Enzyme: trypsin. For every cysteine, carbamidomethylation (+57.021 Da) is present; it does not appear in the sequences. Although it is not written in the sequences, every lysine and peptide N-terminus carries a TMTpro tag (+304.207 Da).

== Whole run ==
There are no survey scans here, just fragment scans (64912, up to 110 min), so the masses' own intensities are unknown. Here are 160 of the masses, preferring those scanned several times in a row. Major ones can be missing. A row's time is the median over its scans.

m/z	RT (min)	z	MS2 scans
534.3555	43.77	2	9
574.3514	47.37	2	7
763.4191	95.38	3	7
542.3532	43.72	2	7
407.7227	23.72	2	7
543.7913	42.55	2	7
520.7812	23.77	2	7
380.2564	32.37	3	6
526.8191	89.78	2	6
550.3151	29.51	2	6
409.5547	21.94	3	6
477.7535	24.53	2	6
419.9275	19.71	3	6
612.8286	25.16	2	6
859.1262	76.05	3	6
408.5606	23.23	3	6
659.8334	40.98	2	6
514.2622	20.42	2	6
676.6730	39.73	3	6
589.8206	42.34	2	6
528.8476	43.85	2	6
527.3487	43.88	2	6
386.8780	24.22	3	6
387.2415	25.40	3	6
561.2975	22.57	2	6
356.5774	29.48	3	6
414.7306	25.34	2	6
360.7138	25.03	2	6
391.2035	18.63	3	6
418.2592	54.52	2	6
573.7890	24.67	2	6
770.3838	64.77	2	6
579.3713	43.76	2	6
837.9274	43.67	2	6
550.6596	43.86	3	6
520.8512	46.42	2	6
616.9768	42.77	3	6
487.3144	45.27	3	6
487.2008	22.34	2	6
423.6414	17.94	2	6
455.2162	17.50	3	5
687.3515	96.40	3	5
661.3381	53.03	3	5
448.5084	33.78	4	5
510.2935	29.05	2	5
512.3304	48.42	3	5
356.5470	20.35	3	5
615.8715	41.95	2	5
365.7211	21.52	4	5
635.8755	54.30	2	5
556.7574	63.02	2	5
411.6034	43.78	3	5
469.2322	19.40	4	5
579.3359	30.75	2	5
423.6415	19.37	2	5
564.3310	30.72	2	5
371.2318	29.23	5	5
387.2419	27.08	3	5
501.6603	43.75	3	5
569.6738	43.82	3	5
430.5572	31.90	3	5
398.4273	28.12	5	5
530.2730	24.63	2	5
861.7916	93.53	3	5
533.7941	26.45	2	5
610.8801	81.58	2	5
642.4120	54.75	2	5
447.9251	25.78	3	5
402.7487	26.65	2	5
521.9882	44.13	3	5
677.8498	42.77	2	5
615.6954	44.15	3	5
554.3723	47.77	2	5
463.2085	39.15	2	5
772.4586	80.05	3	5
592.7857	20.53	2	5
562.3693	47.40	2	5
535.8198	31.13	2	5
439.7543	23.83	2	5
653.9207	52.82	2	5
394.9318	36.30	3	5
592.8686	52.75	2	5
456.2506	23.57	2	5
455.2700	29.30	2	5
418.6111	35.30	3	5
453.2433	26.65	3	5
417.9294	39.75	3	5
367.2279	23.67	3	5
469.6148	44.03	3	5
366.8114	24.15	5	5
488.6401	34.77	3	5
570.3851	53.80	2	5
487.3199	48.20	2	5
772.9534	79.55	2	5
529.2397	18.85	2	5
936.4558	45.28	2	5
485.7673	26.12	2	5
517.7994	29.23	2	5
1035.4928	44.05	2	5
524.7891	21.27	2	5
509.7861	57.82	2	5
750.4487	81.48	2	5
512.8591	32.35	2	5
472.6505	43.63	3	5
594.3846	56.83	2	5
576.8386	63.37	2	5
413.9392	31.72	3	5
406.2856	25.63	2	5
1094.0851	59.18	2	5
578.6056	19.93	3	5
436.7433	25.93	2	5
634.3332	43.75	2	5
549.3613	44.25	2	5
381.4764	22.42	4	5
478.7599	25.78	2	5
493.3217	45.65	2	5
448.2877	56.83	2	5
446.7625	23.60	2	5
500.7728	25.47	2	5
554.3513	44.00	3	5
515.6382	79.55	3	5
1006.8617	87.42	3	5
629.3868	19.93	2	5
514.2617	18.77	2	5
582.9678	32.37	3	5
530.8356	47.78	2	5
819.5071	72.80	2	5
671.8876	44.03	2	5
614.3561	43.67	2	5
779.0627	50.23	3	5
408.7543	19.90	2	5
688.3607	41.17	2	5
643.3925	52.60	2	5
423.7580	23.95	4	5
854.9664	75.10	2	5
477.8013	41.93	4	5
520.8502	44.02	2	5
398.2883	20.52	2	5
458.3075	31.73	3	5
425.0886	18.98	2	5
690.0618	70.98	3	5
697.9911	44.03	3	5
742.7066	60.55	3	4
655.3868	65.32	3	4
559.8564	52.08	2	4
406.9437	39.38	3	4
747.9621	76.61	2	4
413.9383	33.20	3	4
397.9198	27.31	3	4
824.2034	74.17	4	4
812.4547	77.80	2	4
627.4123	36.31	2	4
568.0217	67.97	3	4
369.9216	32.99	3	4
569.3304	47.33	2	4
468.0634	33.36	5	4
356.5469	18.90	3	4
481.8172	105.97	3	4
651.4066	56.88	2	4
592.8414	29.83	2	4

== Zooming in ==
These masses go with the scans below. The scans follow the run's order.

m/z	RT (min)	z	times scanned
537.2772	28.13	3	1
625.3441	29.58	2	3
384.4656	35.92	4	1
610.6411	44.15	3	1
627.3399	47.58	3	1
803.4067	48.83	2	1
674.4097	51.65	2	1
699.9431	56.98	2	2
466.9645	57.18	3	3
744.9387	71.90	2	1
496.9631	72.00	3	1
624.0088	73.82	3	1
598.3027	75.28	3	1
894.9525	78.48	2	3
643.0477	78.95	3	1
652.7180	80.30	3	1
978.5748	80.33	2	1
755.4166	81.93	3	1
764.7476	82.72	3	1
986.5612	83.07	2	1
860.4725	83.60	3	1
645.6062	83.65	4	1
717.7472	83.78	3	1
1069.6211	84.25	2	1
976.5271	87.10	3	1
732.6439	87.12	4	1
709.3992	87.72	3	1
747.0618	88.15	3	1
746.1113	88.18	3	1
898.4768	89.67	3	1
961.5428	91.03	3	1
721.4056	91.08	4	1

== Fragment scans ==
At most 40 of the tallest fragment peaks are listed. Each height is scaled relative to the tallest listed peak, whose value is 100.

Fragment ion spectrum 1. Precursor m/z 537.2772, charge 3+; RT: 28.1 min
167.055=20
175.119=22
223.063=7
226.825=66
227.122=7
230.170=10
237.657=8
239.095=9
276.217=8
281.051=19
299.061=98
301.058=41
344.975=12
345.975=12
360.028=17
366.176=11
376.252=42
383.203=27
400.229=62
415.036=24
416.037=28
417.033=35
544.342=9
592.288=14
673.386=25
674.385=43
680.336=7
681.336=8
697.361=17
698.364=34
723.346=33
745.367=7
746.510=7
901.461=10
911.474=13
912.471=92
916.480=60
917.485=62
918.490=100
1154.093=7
Proposed peptides: unknown

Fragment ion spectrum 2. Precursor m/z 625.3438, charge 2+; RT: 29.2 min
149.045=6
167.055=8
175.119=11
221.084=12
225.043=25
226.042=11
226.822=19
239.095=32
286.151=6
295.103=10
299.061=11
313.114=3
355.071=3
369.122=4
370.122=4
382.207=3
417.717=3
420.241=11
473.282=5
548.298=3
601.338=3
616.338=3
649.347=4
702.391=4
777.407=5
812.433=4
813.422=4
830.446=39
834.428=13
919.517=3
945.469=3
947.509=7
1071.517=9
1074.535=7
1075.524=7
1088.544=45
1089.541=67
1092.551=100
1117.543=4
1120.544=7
Proposed peptides:
#1 DQTQGLQR	99%
Fragment matches:
175.12  y1
473.28  y4
601.34  y5
702.39  y6
830.45  y7
420.24  b1
548.30  b2
649.35  b3
777.41  b4
834.43  b5
947.51  b6
286.15  y2-NH3
812.43  y7-H2O
813.42  y7-NH3
919.52  a6
616.34  prec-H2O 2+

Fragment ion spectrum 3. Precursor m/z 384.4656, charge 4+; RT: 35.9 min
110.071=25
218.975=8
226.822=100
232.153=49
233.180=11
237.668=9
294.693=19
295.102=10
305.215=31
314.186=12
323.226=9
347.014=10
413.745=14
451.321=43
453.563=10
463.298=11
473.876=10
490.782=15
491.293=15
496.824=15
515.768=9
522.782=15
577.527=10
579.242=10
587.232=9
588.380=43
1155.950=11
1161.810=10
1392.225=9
Proposed peptides:
#1 WAM(ox)THHK	98%
Fragment matches:
451.32  y1
588.38  y2
294.69  y2 2+
413.75  y4 2+
522.78  y6 2+
491.29  b1
490.78  y6-CH4SO 2+
463.30  a1
110.07  immonium H
305.22  tag ion

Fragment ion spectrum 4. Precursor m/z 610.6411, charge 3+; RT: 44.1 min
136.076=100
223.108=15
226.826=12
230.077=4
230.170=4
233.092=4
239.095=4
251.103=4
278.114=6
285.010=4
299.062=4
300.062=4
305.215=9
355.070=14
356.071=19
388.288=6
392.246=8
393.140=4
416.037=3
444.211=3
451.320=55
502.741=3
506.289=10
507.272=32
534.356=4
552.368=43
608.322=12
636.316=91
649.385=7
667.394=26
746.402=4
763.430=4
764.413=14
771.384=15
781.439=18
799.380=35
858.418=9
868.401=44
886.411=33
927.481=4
Proposed peptides:
#1 SDEYSYNDTK	99%
Fragment matches:
451.32  y1
552.37  y2
667.39  y3
781.44  y4
392.25  b1
507.27  b2
636.32  b3
799.38  b4
886.41  b5
534.36  y2-H2O
649.39  y3-H2O
763.43  y4-H2O
764.41  y4-NH3
927.48  y5-NH3
868.40  b5-H2O
608.32  a3
771.38  a4
858.42  a5
223.11  int YS-CO
230.08  int ND
233.09  int YS-H2O
251.10  int YS
278.11  int YN
393.14  int YND
136.08  immonium Y
305.22  tag ion

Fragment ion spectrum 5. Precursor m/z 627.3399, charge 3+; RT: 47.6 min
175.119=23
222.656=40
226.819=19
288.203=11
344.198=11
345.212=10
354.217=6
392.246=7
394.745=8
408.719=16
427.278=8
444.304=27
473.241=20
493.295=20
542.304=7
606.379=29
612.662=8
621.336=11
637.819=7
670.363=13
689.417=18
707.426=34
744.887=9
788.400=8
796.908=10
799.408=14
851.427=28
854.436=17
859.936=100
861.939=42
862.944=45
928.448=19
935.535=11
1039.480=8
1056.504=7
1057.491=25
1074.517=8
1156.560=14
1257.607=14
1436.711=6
Proposed peptides:
#1 STLTVEEEQDRLR	99%
Fragment matches:
175.12  y1
288.20  y2
444.30  y3
222.66  y3 2+
344.20  y5 2+
408.72  y6 2+
473.24  y7 2+
1074.52  y8
637.82  y10 2+
744.89  y12 2+
392.25  b1
493.30  b2
606.38  b3
707.43  b4
935.54  b6
1436.71  b10
796.91  b11 2+
427.28  y3-NH3
542.30  y4-NH3
670.36  y5-NH3
799.41  y6-NH3
928.45  y7-NH3
1056.50  y8-H2O
1057.49  y8-NH3
1156.56  y9-NH3
1257.61  y10-NH3
689.42  b4-H2O
788.40  b11-NH3 2+
621.34  prec-H2O 3+

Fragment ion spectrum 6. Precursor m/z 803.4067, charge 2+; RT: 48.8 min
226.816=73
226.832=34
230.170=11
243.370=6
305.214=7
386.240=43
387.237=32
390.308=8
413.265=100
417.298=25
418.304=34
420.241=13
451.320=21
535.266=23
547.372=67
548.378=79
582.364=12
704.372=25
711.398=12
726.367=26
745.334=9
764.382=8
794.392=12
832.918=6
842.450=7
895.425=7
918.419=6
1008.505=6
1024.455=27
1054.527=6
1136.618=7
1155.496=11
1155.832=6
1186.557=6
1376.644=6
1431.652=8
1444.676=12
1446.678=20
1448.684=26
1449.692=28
Proposed peptides:
#1 DDQTMEMK	99%
Fragment matches:
451.32  y1
582.36  y2
711.40  y3
842.45  y4
1186.56  y7
420.24  b1
535.27  b2
764.38  b4
895.43  b5
1024.46  b6
1155.50  b7
1054.53  y6-NH3
794.39  prec-H2O 2+
305.21  tag ion

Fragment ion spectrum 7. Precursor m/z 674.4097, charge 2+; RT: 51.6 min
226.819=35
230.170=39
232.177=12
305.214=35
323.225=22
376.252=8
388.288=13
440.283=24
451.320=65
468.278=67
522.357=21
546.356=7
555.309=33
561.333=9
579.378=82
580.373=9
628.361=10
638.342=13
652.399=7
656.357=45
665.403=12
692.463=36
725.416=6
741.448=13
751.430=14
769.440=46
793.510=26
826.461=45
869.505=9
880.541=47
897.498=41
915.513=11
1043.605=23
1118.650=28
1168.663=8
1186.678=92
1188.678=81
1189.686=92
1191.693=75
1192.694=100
Proposed peptides:
#1 YSTLGAK	99%
Fragment matches:
451.32  y1
522.36  y2
579.38  y3
692.46  y4
793.51  y5
880.54  y6
468.28  b1
555.31  b2
656.36  b3
769.44  b4
826.46  b5
897.50  b6
638.34  b3-H2O
751.43  b4-H2O
440.28  a1
628.36  a3
741.45  a4
869.51  a6
665.40  prec-H2O 2+
305.21  tag ion

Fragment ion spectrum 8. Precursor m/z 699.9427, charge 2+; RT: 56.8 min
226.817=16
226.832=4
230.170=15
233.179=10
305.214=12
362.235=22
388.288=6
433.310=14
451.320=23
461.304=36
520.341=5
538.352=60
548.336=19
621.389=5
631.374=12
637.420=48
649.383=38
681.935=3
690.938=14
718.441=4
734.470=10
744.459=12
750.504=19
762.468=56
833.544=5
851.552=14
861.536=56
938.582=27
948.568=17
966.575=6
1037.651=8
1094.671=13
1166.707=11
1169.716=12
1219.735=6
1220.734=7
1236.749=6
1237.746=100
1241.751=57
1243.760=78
Proposed peptides:
#1 GVSTIVSK	99%
Fragment matches:
451.32  y1
538.35  y2
637.42  y3
750.50  y4
851.55  y5
938.58  y6
1037.65  y7
362.24  b1
461.30  b2
548.34  b3
649.38  b4
762.47  b5
861.54  b6
948.57  b7
833.54  y5-H2O
631.37  b4-H2O
744.46  b5-H2O
433.31  a2
520.34  a3
621.39  a4
734.47  a5
690.94  prec-H2O 2+
305.21  tag ion

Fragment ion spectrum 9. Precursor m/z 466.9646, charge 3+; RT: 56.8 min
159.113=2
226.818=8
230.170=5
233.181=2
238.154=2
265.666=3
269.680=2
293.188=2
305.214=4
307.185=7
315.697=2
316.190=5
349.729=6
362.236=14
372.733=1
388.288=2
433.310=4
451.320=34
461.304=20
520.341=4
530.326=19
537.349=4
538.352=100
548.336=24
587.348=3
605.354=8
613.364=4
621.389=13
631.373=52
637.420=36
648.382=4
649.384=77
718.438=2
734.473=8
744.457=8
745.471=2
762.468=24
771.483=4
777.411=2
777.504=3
The same neutral mass as scan 8, in a different charge state and at about the same time. Recurring here: scan 8's b1, b2, b3, b4, b5, y1, y2 and y3.
Proposed peptides:
#1 GVSTIVSK	99%
Fragment matches:
451.32  y1
538.35  y2
269.68  y2 2+
637.42  y3
362.24  b1
461.30  b2
548.34  b3
649.38  b4
762.47  b5
530.33  b3-H2O
631.37  b4-H2O
744.46  b5-H2O
433.31  a2
520.34  a3
621.39  a4
734.47  a5
305.21  tag ion

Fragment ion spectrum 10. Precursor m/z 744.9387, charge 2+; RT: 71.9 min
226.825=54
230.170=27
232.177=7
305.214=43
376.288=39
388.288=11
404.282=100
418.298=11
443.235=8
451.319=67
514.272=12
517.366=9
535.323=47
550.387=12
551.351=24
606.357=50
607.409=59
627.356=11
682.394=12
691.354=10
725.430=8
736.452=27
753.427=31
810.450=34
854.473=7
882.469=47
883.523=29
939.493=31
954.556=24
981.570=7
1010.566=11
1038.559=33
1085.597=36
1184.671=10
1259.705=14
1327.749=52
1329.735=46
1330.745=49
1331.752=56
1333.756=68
Proposed peptides:
#1 VMAFEGVK	99%
Fragment matches:
451.32  y1
550.39  y2
607.41  y3
736.45  y4
883.52  y5
954.56  y6
1085.60  y7
404.28  b1
535.32  b2
606.36  b3
753.43  b4
882.47  b5
939.49  b6
1038.56  b7
376.29  a1
725.43  a4
854.47  a5
1010.57  a7
305.21  tag ion

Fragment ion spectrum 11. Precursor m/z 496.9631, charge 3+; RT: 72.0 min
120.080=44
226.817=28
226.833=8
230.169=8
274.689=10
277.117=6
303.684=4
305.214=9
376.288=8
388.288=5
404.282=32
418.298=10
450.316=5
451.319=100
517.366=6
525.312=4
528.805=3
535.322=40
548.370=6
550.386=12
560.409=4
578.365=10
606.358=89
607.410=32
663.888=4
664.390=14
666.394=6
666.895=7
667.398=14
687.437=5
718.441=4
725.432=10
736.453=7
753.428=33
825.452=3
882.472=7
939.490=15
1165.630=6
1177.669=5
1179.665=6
The same neutral mass as scan 10, at another charge and at about the same time. Recurring here: that scan's b3, b4, b5, b6, y1, y2, y3 and y4.
Proposed peptides:
#1 VMAFEGVK	99%
Fragment matches:
451.32  y1
550.39  y2
607.41  y3
736.45  y4
404.28  b1
535.32  b2
606.36  b3
753.43  b4
882.47  b5
939.49  b6
718.44  y4-H2O
376.29  a1
578.37  a3
725.43  a4
277.12  int FE
120.08  immonium F
305.21  tag ion

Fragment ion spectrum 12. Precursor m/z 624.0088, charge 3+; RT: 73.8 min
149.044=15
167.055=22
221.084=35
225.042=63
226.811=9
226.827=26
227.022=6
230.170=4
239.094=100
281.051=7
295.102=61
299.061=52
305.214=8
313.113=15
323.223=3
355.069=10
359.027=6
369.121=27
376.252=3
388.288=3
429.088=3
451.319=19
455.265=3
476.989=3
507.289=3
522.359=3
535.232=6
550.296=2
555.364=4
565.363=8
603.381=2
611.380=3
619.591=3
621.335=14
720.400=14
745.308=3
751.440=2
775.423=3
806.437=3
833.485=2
Proposed peptides: unidentified

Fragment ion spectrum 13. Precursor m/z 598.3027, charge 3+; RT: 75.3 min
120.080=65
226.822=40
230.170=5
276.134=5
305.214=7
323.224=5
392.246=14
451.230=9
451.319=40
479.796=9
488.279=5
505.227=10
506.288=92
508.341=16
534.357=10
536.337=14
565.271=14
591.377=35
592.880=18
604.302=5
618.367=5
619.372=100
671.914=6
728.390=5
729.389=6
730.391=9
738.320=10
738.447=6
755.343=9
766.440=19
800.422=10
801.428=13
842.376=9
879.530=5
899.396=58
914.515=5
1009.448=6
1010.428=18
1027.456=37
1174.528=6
Proposed peptides:
#1 SNLFQGSW(kyn)NFER	90%
Fragment matches:
451.23  y3
565.27  y4
755.34  y5
842.38  y6
899.40  y7
1027.46  y8
1174.53  y9
392.25  b1
506.29  b2
619.37  b3
766.44  b4
738.32  y5-NH3
1009.45  y8-H2O
1010.43  y8-NH3
505.23  y8-H2O 2+
488.28  b2-H2O
591.38  a3
738.45  a4
276.13  int FQ
120.08  immonium F
305.21  tag ion

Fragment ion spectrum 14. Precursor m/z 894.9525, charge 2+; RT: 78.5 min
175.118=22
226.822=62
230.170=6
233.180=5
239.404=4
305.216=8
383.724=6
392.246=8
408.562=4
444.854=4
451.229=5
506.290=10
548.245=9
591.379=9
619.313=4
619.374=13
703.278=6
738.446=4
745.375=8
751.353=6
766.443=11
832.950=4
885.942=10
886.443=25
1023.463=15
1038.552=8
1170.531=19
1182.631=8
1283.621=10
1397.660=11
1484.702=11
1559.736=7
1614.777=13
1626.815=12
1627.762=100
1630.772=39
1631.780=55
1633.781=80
Relative to scan 13, the neutral mass is about 4.00 Da lighter. The peaks in common include scan 13's b1, b2, b3, b4 and y3. Shifted by that mass: that scan's y5 to 751.35, y8 to 1023.46, y9 to 1170.53.
Proposed peptides:
#1 SNLFQGSWNFER	99%
Fragment matches:
175.12  y1
451.23  y3
751.35  y5
1023.46  y8
1170.53  y9
1283.62  y10
1397.66  y11
392.25  b1
506.29  b2
619.37  b3
766.44  b4
1038.55  b7
1614.78  b11
548.25  y4-NH3
591.38  a3
738.45  a4
885.94  prec-H2O 2+
886.44  prec-NH3 2+
305.22  tag ion

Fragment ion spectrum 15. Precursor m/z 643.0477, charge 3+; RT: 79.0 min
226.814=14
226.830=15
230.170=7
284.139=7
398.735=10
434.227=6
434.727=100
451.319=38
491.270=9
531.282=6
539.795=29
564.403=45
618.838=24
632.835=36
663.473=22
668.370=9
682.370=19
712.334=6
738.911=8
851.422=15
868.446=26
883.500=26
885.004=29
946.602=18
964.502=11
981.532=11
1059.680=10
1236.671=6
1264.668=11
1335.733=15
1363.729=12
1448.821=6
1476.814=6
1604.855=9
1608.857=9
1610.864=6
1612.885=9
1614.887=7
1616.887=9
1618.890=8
Proposed peptides:
#1 YREDLPWVLK	99%
Fragment matches:
451.32  y1
564.40  y2
663.47  y3
946.60  y5
1059.68  y6
868.45  b4
434.73  b4 2+
981.53  b5
491.27  b5 2+
539.80  b6 2+
1264.67  b7
632.84  b7 2+
1363.73  b8
682.37  b8 2+
1476.81  b9
738.91  b9 2+
851.42  b4-NH3
964.50  b5-NH3
531.28  b6-NH3 2+
1236.67  a7
1335.73  a8
1448.82  a9
284.14  int PW

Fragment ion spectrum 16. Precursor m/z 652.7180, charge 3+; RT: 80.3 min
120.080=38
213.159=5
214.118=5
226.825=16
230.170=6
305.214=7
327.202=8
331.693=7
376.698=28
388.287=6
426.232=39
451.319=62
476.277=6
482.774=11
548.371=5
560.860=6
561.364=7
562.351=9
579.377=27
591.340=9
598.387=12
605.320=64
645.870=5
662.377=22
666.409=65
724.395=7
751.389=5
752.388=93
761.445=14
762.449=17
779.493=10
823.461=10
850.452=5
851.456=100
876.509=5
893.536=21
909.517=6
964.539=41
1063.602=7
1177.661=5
Proposed peptides:
#1 GNEFVLVNLSQK	99%
Fragment matches:
451.32  y1
579.38  y2
666.41  y3
779.49  y4
893.54  y5
476.28  b2
605.32  b3
752.39  b4
851.46  b5
964.54  b6
1063.60  b7
1177.66  b8
561.36  y2-H2O
562.35  y2-NH3
876.51  y5-NH3
724.40  a4
823.46  a5
213.16  int VL
214.12  int VN
327.20  int LVN
120.08  immonium F
305.21  tag ion

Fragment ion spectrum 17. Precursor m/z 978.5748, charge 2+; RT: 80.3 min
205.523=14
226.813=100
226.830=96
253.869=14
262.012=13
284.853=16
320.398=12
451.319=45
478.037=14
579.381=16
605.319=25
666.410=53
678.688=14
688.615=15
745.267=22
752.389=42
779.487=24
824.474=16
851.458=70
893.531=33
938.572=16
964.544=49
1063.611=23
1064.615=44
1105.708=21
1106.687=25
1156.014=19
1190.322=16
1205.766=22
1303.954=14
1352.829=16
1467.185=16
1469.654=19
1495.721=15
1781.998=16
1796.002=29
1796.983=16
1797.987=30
Same neutral mass as scan 16, in a different charge state and at about the same time. Recurring here: that scan's b5, b6, b7, y1, y2, y3, y4 and y5.
Proposed peptides:
#1 GNEFVLVNLSQK	99%
Fragment matches:
451.32  y1
579.38  y2
666.41  y3
779.49  y4
893.53  y5
605.32  b3
752.39  b4
851.46  b5
964.54  b6
1063.61  b7

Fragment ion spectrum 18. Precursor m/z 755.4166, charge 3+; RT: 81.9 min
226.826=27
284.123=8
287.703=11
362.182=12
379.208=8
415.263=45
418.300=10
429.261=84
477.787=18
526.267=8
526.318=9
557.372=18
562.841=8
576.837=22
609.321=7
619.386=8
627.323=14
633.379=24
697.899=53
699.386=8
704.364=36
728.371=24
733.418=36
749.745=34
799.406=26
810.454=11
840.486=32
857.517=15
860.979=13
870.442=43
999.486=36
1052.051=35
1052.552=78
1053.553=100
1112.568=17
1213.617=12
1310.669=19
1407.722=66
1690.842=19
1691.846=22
Proposed peptides:
#1 LRPGEPPTLEAATTFFGR	99%
Fragment matches:
379.21  y3
627.32  y5
728.37  y6
799.41  y7
870.44  y8
999.49  y9
1112.57  y10
1213.62  y11
1310.67  y12
1407.72  y13
704.36  y13 2+
1690.84  y16
418.30  b1
287.70  b2 2+
857.52  b5
429.26  b5 2+
477.79  b6 2+
526.32  b7 2+
576.84  b8 2+
633.38  b9 2+
697.90  b10 2+
733.42  b11 2+
362.18  y3-NH3
557.37  b2-NH3
840.49  b5-NH3
810.45  b13-H2O 2+
860.98  b14-H2O 2+
749.75  prec-NH3 3+
284.12  int PGE
609.32  int PPTLEA
1691.85  y16 13C

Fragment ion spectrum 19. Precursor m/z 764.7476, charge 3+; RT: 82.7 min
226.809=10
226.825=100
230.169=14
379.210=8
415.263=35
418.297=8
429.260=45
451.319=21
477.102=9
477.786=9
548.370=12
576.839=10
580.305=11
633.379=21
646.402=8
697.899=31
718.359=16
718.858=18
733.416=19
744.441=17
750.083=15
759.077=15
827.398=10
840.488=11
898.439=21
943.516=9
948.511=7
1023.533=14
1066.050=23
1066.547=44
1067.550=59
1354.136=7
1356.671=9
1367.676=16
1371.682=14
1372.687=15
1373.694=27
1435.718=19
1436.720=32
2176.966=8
Proposed peptides:
#1 LRPGEPPTLEAAT(fo)TFFGR	20%
#2 LRPGEPPTLEAATT(fo)FFGR	20%
Fragment matches, taking the likeliest candidate:
379.21  y3
827.40  y7
898.44  y8
1435.72  y13
718.36  y13 2+
418.30  b1
429.26  b5 2+
477.79  b6 2+
576.84  b8 2+
633.38  b9 2+
697.90  b10 2+
733.42  b11 2+
840.49  b5-NH3
948.51  b15-H2O 2+
759.08  prec-NH3 3+
718.86  y13 2+ 13C
1436.72  y13 13C

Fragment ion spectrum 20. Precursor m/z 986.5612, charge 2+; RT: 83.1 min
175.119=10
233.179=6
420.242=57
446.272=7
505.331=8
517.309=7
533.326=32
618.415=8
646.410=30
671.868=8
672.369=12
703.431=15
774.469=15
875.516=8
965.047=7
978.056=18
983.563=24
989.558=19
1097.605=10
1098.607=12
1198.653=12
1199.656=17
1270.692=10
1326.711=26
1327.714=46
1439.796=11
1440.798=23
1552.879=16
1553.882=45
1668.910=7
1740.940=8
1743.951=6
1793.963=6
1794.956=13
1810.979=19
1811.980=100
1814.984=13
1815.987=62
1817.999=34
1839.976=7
Proposed peptides:
#1 DLLGATNPANALAGTLR	99%
Fragment matches:
175.12  y1
446.27  y4
517.31  y5
983.56  y10
1097.61  y11
1198.65  y12
1326.71  y14
1439.80  y15
1552.88  y16
420.24  b1
533.33  b2
646.41  b3
703.43  b4
774.47  b5
875.52  b6
989.56  b7
505.33  a2
618.42  a3
978.06  prec-NH3 2+
1098.61  y11 13C
1199.66  y12 13C

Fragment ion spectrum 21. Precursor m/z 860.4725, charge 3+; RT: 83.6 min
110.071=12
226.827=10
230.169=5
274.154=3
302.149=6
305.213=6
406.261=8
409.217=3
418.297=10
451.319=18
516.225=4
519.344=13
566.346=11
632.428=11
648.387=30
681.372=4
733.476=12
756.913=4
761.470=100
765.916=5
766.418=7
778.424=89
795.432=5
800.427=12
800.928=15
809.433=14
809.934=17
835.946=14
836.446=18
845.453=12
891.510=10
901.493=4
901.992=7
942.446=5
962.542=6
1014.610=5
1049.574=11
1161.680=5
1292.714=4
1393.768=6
Proposed peptides:
#1 TLIEVPGFMTHSAIPDDK	99%
Fragment matches:
451.32  y1
566.35  y2
681.37  y3
778.42  y4
891.51  y5
962.54  y6
1049.57  y7
406.26  b1
519.34  b2
632.43  b3
761.47  b4
1014.61  b7
1161.68  b8
1292.71  b9
1393.77  b10
765.92  b11 2+
809.43  b12 2+
901.49  b14 2+
756.91  b11-H2O 2+
800.43  b12-H2O 2+
835.95  b13-H2O 2+
733.48  a4
302.15  int PGF
409.22  int HSAI
110.07  immonium H
305.21  tag ion
766.42  b11 2+ 13C
800.93  b12-H2O 2+ 13C
809.93  b12 2+ 13C
836.45  b13-H2O 2+ 13C
901.99  b14 2+ 13C

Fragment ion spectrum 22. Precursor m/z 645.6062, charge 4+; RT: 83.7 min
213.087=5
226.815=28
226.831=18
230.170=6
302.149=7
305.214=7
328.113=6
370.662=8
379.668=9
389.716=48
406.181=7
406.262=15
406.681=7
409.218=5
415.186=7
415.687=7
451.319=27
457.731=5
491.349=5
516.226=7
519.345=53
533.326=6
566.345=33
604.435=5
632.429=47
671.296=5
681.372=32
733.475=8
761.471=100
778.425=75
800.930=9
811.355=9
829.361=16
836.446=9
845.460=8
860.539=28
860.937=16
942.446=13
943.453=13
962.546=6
The same neutral mass as scan 21, at another charge and at about the same time. Recurring here: scan 21's b2, b3, b4, y1, y2, y3, y4 and y6.
Proposed peptides:
#1 TLIEVPGFMTHSAIPDDK	99%
Fragment matches:
451.32  y1
566.35  y2
681.37  y3
778.43  y4
389.72  y4 2+
962.55  y6
406.26  b1
519.35  b2
632.43  b3
761.47  b4
860.54  b5
491.35  a2
604.44  a3
733.48  a4
213.09  int PD
302.15  int PGF
328.11  int PDD
409.22  int HSAI
671.30  int PGFMTH
305.21  tag ion

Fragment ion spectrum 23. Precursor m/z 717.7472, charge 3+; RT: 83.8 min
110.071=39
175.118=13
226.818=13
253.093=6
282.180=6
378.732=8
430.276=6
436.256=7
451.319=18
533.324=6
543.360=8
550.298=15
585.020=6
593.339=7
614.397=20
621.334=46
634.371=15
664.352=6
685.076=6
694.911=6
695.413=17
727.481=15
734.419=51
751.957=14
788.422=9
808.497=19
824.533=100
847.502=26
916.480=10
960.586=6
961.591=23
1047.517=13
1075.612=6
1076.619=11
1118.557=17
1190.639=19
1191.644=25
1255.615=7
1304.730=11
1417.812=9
Proposed peptides:
#1 MNAIIIDDHPLAIAAIR	99%
Fragment matches:
175.12  y1
430.28  y4
543.36  y5
614.40  y6
727.48  y7
824.53  y8
961.59  y9
1076.62  y10
1191.64  y11
1304.73  y12
1417.81  y13
436.26  b1
550.30  b2
621.33  b3
734.42  b4
847.50  b5
960.59  b6
1075.61  b7
1190.64  b8
664.35  b9 2+
593.34  a3
253.09  int DH
282.18  int PLA
110.07  immonium H

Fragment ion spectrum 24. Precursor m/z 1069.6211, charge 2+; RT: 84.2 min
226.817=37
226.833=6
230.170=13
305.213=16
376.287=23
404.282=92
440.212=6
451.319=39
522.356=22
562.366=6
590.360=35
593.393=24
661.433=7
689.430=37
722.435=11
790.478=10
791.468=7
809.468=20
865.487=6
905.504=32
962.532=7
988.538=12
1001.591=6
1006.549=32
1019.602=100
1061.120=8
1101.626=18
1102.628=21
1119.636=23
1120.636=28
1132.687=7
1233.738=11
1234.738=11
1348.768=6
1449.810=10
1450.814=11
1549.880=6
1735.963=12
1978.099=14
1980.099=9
Proposed peptides:
#1 VWVTDTIPLSEAAK	99%
Fragment matches:
451.32  y1
522.36  y2
593.39  y3
722.44  y4
809.47  y5
1019.60  y7
1132.69  y8
1233.74  y9
1348.77  y10
1449.81  y11
404.28  b1
590.36  b2
689.43  b3
790.48  b4
905.50  b5
1006.55  b6
1119.64  b7
1001.59  y7-H2O
988.54  b6-H2O
1101.63  b7-H2O
376.29  a1
562.37  a2
661.43  a3
305.21  tag ion
1102.63  b7-H2O 13C
1120.64  b7 13C
1234.74  y9 13C
1450.81  y11 13C

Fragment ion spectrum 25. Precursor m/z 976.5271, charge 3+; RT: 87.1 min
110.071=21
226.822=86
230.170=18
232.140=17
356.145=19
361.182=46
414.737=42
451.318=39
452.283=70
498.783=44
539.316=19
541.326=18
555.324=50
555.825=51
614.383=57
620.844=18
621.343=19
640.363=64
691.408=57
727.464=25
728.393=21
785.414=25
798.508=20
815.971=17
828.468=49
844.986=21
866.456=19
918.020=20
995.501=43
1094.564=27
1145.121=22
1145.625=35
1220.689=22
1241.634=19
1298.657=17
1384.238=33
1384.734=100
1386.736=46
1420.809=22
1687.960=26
Proposed peptides:
#1 FPAAHPALMVDGGLFDDAAIYK	90%
Fragment matches:
451.32  y1
614.38  y2
727.46  y3
798.51  y4
452.28  b1
691.41  b4
828.47  b5
414.74  b5 2+
498.78  b7 2+
555.32  b8 2+
620.84  b9 2+
728.39  y11-H2O 2+
110.07  immonium H
555.83  b8 2+ 13C
621.34  b9 2+ 13C

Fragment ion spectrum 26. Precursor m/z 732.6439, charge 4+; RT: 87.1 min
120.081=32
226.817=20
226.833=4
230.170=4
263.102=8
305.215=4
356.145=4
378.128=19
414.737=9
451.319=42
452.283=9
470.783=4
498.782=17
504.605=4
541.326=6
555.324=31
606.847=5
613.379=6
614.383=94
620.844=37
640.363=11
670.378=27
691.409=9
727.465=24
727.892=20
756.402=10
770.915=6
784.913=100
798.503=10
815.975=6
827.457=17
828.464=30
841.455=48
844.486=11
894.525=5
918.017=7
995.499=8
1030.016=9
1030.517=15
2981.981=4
Same neutral mass as scan 25, in a different charge state and at about the same time. The peaks in common include that scan's b5 2+, b7 2+, b8 2+, b9 2+, y1, y2, y3 and y4.
Proposed peptides:
#1 FPAAHPALMVDGGLFDDAAIYK	99%
Fragment matches:
451.32  y1
614.38  y2
727.47  y3
798.50  y4
452.28  b1
691.41  b4
828.46  b5
414.74  b5 2+
498.78  b7 2+
555.32  b8 2+
620.84  b9 2+
670.38  b10 2+
727.89  b11 2+
756.40  b12 2+
784.91  b13 2+
841.46  b14 2+
1030.02  b17 2+
263.10  int FD
378.13  int FDD
120.08  immonium F
305.22  tag ion
1030.52  b17 2+ 13C

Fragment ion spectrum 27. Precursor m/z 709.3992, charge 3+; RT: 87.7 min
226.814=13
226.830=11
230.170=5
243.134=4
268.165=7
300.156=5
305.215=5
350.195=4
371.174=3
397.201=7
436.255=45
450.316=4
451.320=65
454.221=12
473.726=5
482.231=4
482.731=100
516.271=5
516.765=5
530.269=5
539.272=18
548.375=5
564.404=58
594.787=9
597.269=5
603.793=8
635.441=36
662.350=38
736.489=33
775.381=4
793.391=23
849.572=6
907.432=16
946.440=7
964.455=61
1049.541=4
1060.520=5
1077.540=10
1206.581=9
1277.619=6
Proposed peptides:
#1 MPEMNGLEALTAIK	65%
#2 MPEMNGIEALTAIK	35%
Fragment matches, taking the likeliest candidate:
451.32  y1
564.40  y2
635.44  y3
736.49  y4
849.57  y5
436.26  b1
662.35  b3
793.39  b4
907.43  b5
964.46  b6
1077.54  b7
1206.58  b8
1277.62  b9
775.38  b4-H2O
946.44  b6-H2O
1060.52  b7-NH3
1049.54  a7
243.13  int LE
300.16  int GLE
305.22  tag ion

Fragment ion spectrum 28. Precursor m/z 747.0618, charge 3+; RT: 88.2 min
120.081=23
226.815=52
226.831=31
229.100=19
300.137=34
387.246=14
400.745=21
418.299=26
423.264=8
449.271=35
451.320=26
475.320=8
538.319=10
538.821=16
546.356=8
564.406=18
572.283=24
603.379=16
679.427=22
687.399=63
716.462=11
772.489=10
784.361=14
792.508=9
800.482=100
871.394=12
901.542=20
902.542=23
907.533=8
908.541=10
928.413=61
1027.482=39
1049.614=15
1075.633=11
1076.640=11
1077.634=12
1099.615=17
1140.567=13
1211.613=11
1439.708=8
Proposed peptides:
#1 IGPDIPMAIVGSPDYFSR	99%
Fragment matches:
572.28  y4
784.36  y6
871.39  y7
928.41  y8
1027.48  y9
1140.57  y10
1211.61  y11
1439.71  y13
418.30  b1
475.32  b2
687.40  b4
800.48  b5
1099.62  b8
772.49  a5
229.10  int PM
300.14  int PMA
120.08  immonium F

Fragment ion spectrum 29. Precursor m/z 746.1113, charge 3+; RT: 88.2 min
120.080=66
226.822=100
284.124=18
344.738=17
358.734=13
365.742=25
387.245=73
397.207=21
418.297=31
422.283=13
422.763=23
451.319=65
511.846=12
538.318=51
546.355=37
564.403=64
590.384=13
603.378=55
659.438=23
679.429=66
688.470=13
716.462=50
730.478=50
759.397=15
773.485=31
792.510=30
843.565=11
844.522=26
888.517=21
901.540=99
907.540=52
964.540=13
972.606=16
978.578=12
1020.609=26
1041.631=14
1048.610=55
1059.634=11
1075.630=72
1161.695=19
Proposed peptides:
#1 IQGIGAGFIPAN(deam)LDLK	99%
Fragment matches:
451.32  y1
564.40  y2
679.43  y3
792.51  y4
907.54  y5
978.58  y6
1075.63  y7
538.32  y7 2+
418.30  b1
546.36  b2
603.38  b3
716.46  b4
773.49  b5
844.52  b6
901.54  b7
1048.61  b8
1161.70  b9
688.47  a4
1020.61  a8
284.12  int PAN(deam)
397.21  int IPAN(deam)
120.08  immonium F

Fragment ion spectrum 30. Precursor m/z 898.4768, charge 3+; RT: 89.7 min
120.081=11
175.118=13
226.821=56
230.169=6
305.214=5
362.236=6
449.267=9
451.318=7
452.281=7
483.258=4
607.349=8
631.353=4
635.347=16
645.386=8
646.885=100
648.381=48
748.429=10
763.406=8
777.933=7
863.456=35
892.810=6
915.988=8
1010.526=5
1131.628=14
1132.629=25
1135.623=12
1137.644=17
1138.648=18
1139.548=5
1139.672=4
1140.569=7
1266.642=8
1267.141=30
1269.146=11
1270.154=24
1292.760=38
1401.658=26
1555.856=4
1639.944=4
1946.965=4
Proposed peptides:
#1 GSWLDFEFDPKDNLFVR	99%
Fragment matches:
175.12  y1
648.38  y5
763.41  y6
1292.76  y8
646.89  y8 2+
777.93  y10 2+
915.99  y12 2+
362.24  b1
449.27  b2
635.35  b3
748.43  b4
863.46  b5
1010.53  b6
1401.66  b9
631.35  y5-NH3
607.35  a3
892.81  prec-NH3 3+
645.39  int DPK
120.08  immonium F
305.21  tag ion

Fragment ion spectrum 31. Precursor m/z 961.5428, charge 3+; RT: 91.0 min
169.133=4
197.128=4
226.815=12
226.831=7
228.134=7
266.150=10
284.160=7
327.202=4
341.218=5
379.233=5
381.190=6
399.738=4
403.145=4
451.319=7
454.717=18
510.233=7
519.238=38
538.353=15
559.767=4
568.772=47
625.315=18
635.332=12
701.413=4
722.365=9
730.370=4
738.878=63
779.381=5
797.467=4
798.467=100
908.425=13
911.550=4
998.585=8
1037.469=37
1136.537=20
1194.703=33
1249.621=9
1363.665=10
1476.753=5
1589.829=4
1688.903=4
Proposed peptides:
#1 DSQSGEEVLNLLVPVSIPYSK	99%
Fragment matches:
451.32  y1
538.35  y2
701.41  y3
798.47  y4
399.74  y4 2+
911.55  y5
998.59  y6
1194.70  y8
635.33  b3
722.37  b4
779.38  b5
908.43  b6
1037.47  b7
1136.54  b8
1249.62  b9
1363.67  b10
1476.75  b11
1589.83  b12
1688.90  b13
169.13  int VP-CO
197.13  int VP
228.13  int LN
266.15  int PVS-H2O
284.16  int PVS
327.20  int VLN
341.22  int LNL
403.15  int SGEE

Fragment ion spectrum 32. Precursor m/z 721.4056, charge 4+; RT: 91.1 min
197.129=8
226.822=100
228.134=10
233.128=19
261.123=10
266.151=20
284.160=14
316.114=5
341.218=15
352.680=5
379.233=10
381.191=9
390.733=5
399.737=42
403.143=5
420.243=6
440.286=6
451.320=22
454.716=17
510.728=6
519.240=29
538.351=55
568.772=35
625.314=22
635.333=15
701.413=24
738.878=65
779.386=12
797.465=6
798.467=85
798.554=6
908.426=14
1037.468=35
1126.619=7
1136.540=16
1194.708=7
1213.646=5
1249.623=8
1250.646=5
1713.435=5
The same neutral mass as scan 31, at another charge and at about the same time. The peaks in common include that scan's b8, b9, y1, y2, y3, y4, y4 2+ and y8.
Proposed peptides:
#1 DSQSGEEVLNLLVPVSIPYSK	99%
Fragment matches:
451.32  y1
538.35  y2
701.41  y3
798.47  y4
399.74  y4 2+
1194.71  y8
420.24  b1
635.33  b3
779.39  b5
908.43  b6
1037.47  b7
1136.54  b8
1249.62  b9
390.73  y4-H2O 2+
197.13  int VP
228.13  int LN
233.13  int PY-CO
261.12  int PY
266.15  int PVS-H2O
284.16  int PVS
316.11  int GEE
341.22  int LNL
403.14  int SGEE
440.29  int VLNL

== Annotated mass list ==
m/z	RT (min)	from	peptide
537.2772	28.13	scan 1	not assigned
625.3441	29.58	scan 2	DQTQGLQR
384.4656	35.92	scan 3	WAM(ox)THHK
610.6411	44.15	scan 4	SDEYSYNDTK
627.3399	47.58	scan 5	STLTVEEEQDRLR
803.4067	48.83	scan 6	DDQTMEMK
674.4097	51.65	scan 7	YSTLGAK
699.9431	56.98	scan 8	GVSTIVSK
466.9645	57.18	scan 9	GVSTIVSK
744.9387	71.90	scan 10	VMAFEGVK
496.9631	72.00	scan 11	VMAFEGVK
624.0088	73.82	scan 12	not assigned
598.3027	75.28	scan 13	SNLFQGSW(kyn)NFER
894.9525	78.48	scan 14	SNLFQGSWNFER
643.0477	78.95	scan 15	YREDLPWVLK
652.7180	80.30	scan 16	GNEFVLVNLSQK
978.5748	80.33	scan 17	GNEFVLVNLSQK
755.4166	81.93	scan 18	LRPGEPPTLEAATTFFGR
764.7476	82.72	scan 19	LRPGEPPTLEAAT(fo)TFFGR (only a guess)
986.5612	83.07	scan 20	DLLGATNPANALAGTLR
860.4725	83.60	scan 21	TLIEVPGFMTHSAIPDDK
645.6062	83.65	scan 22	TLIEVPGFMTHSAIPDDK
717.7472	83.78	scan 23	MNAIIIDDHPLAIAAIR
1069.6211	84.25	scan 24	VWVTDTIPLSEAAK
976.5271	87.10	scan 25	FPAAHPALMVDGGLFDDAAIYK
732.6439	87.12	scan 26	FPAAHPALMVDGGLFDDAAIYK
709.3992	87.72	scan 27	MPEMNGLEALTAIK (I or L uncertain)
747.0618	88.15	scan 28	IGPDIPMAIVGSPDYFSR
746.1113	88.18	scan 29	IQGIGAGFIPAN(deam)LDLK
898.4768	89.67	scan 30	GSWLDFEFDPKDNLFVR
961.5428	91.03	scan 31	DSQSGEEVLNLLVPVSIPYSK
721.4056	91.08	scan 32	DSQSGEEVLNLLVPVSIPYSK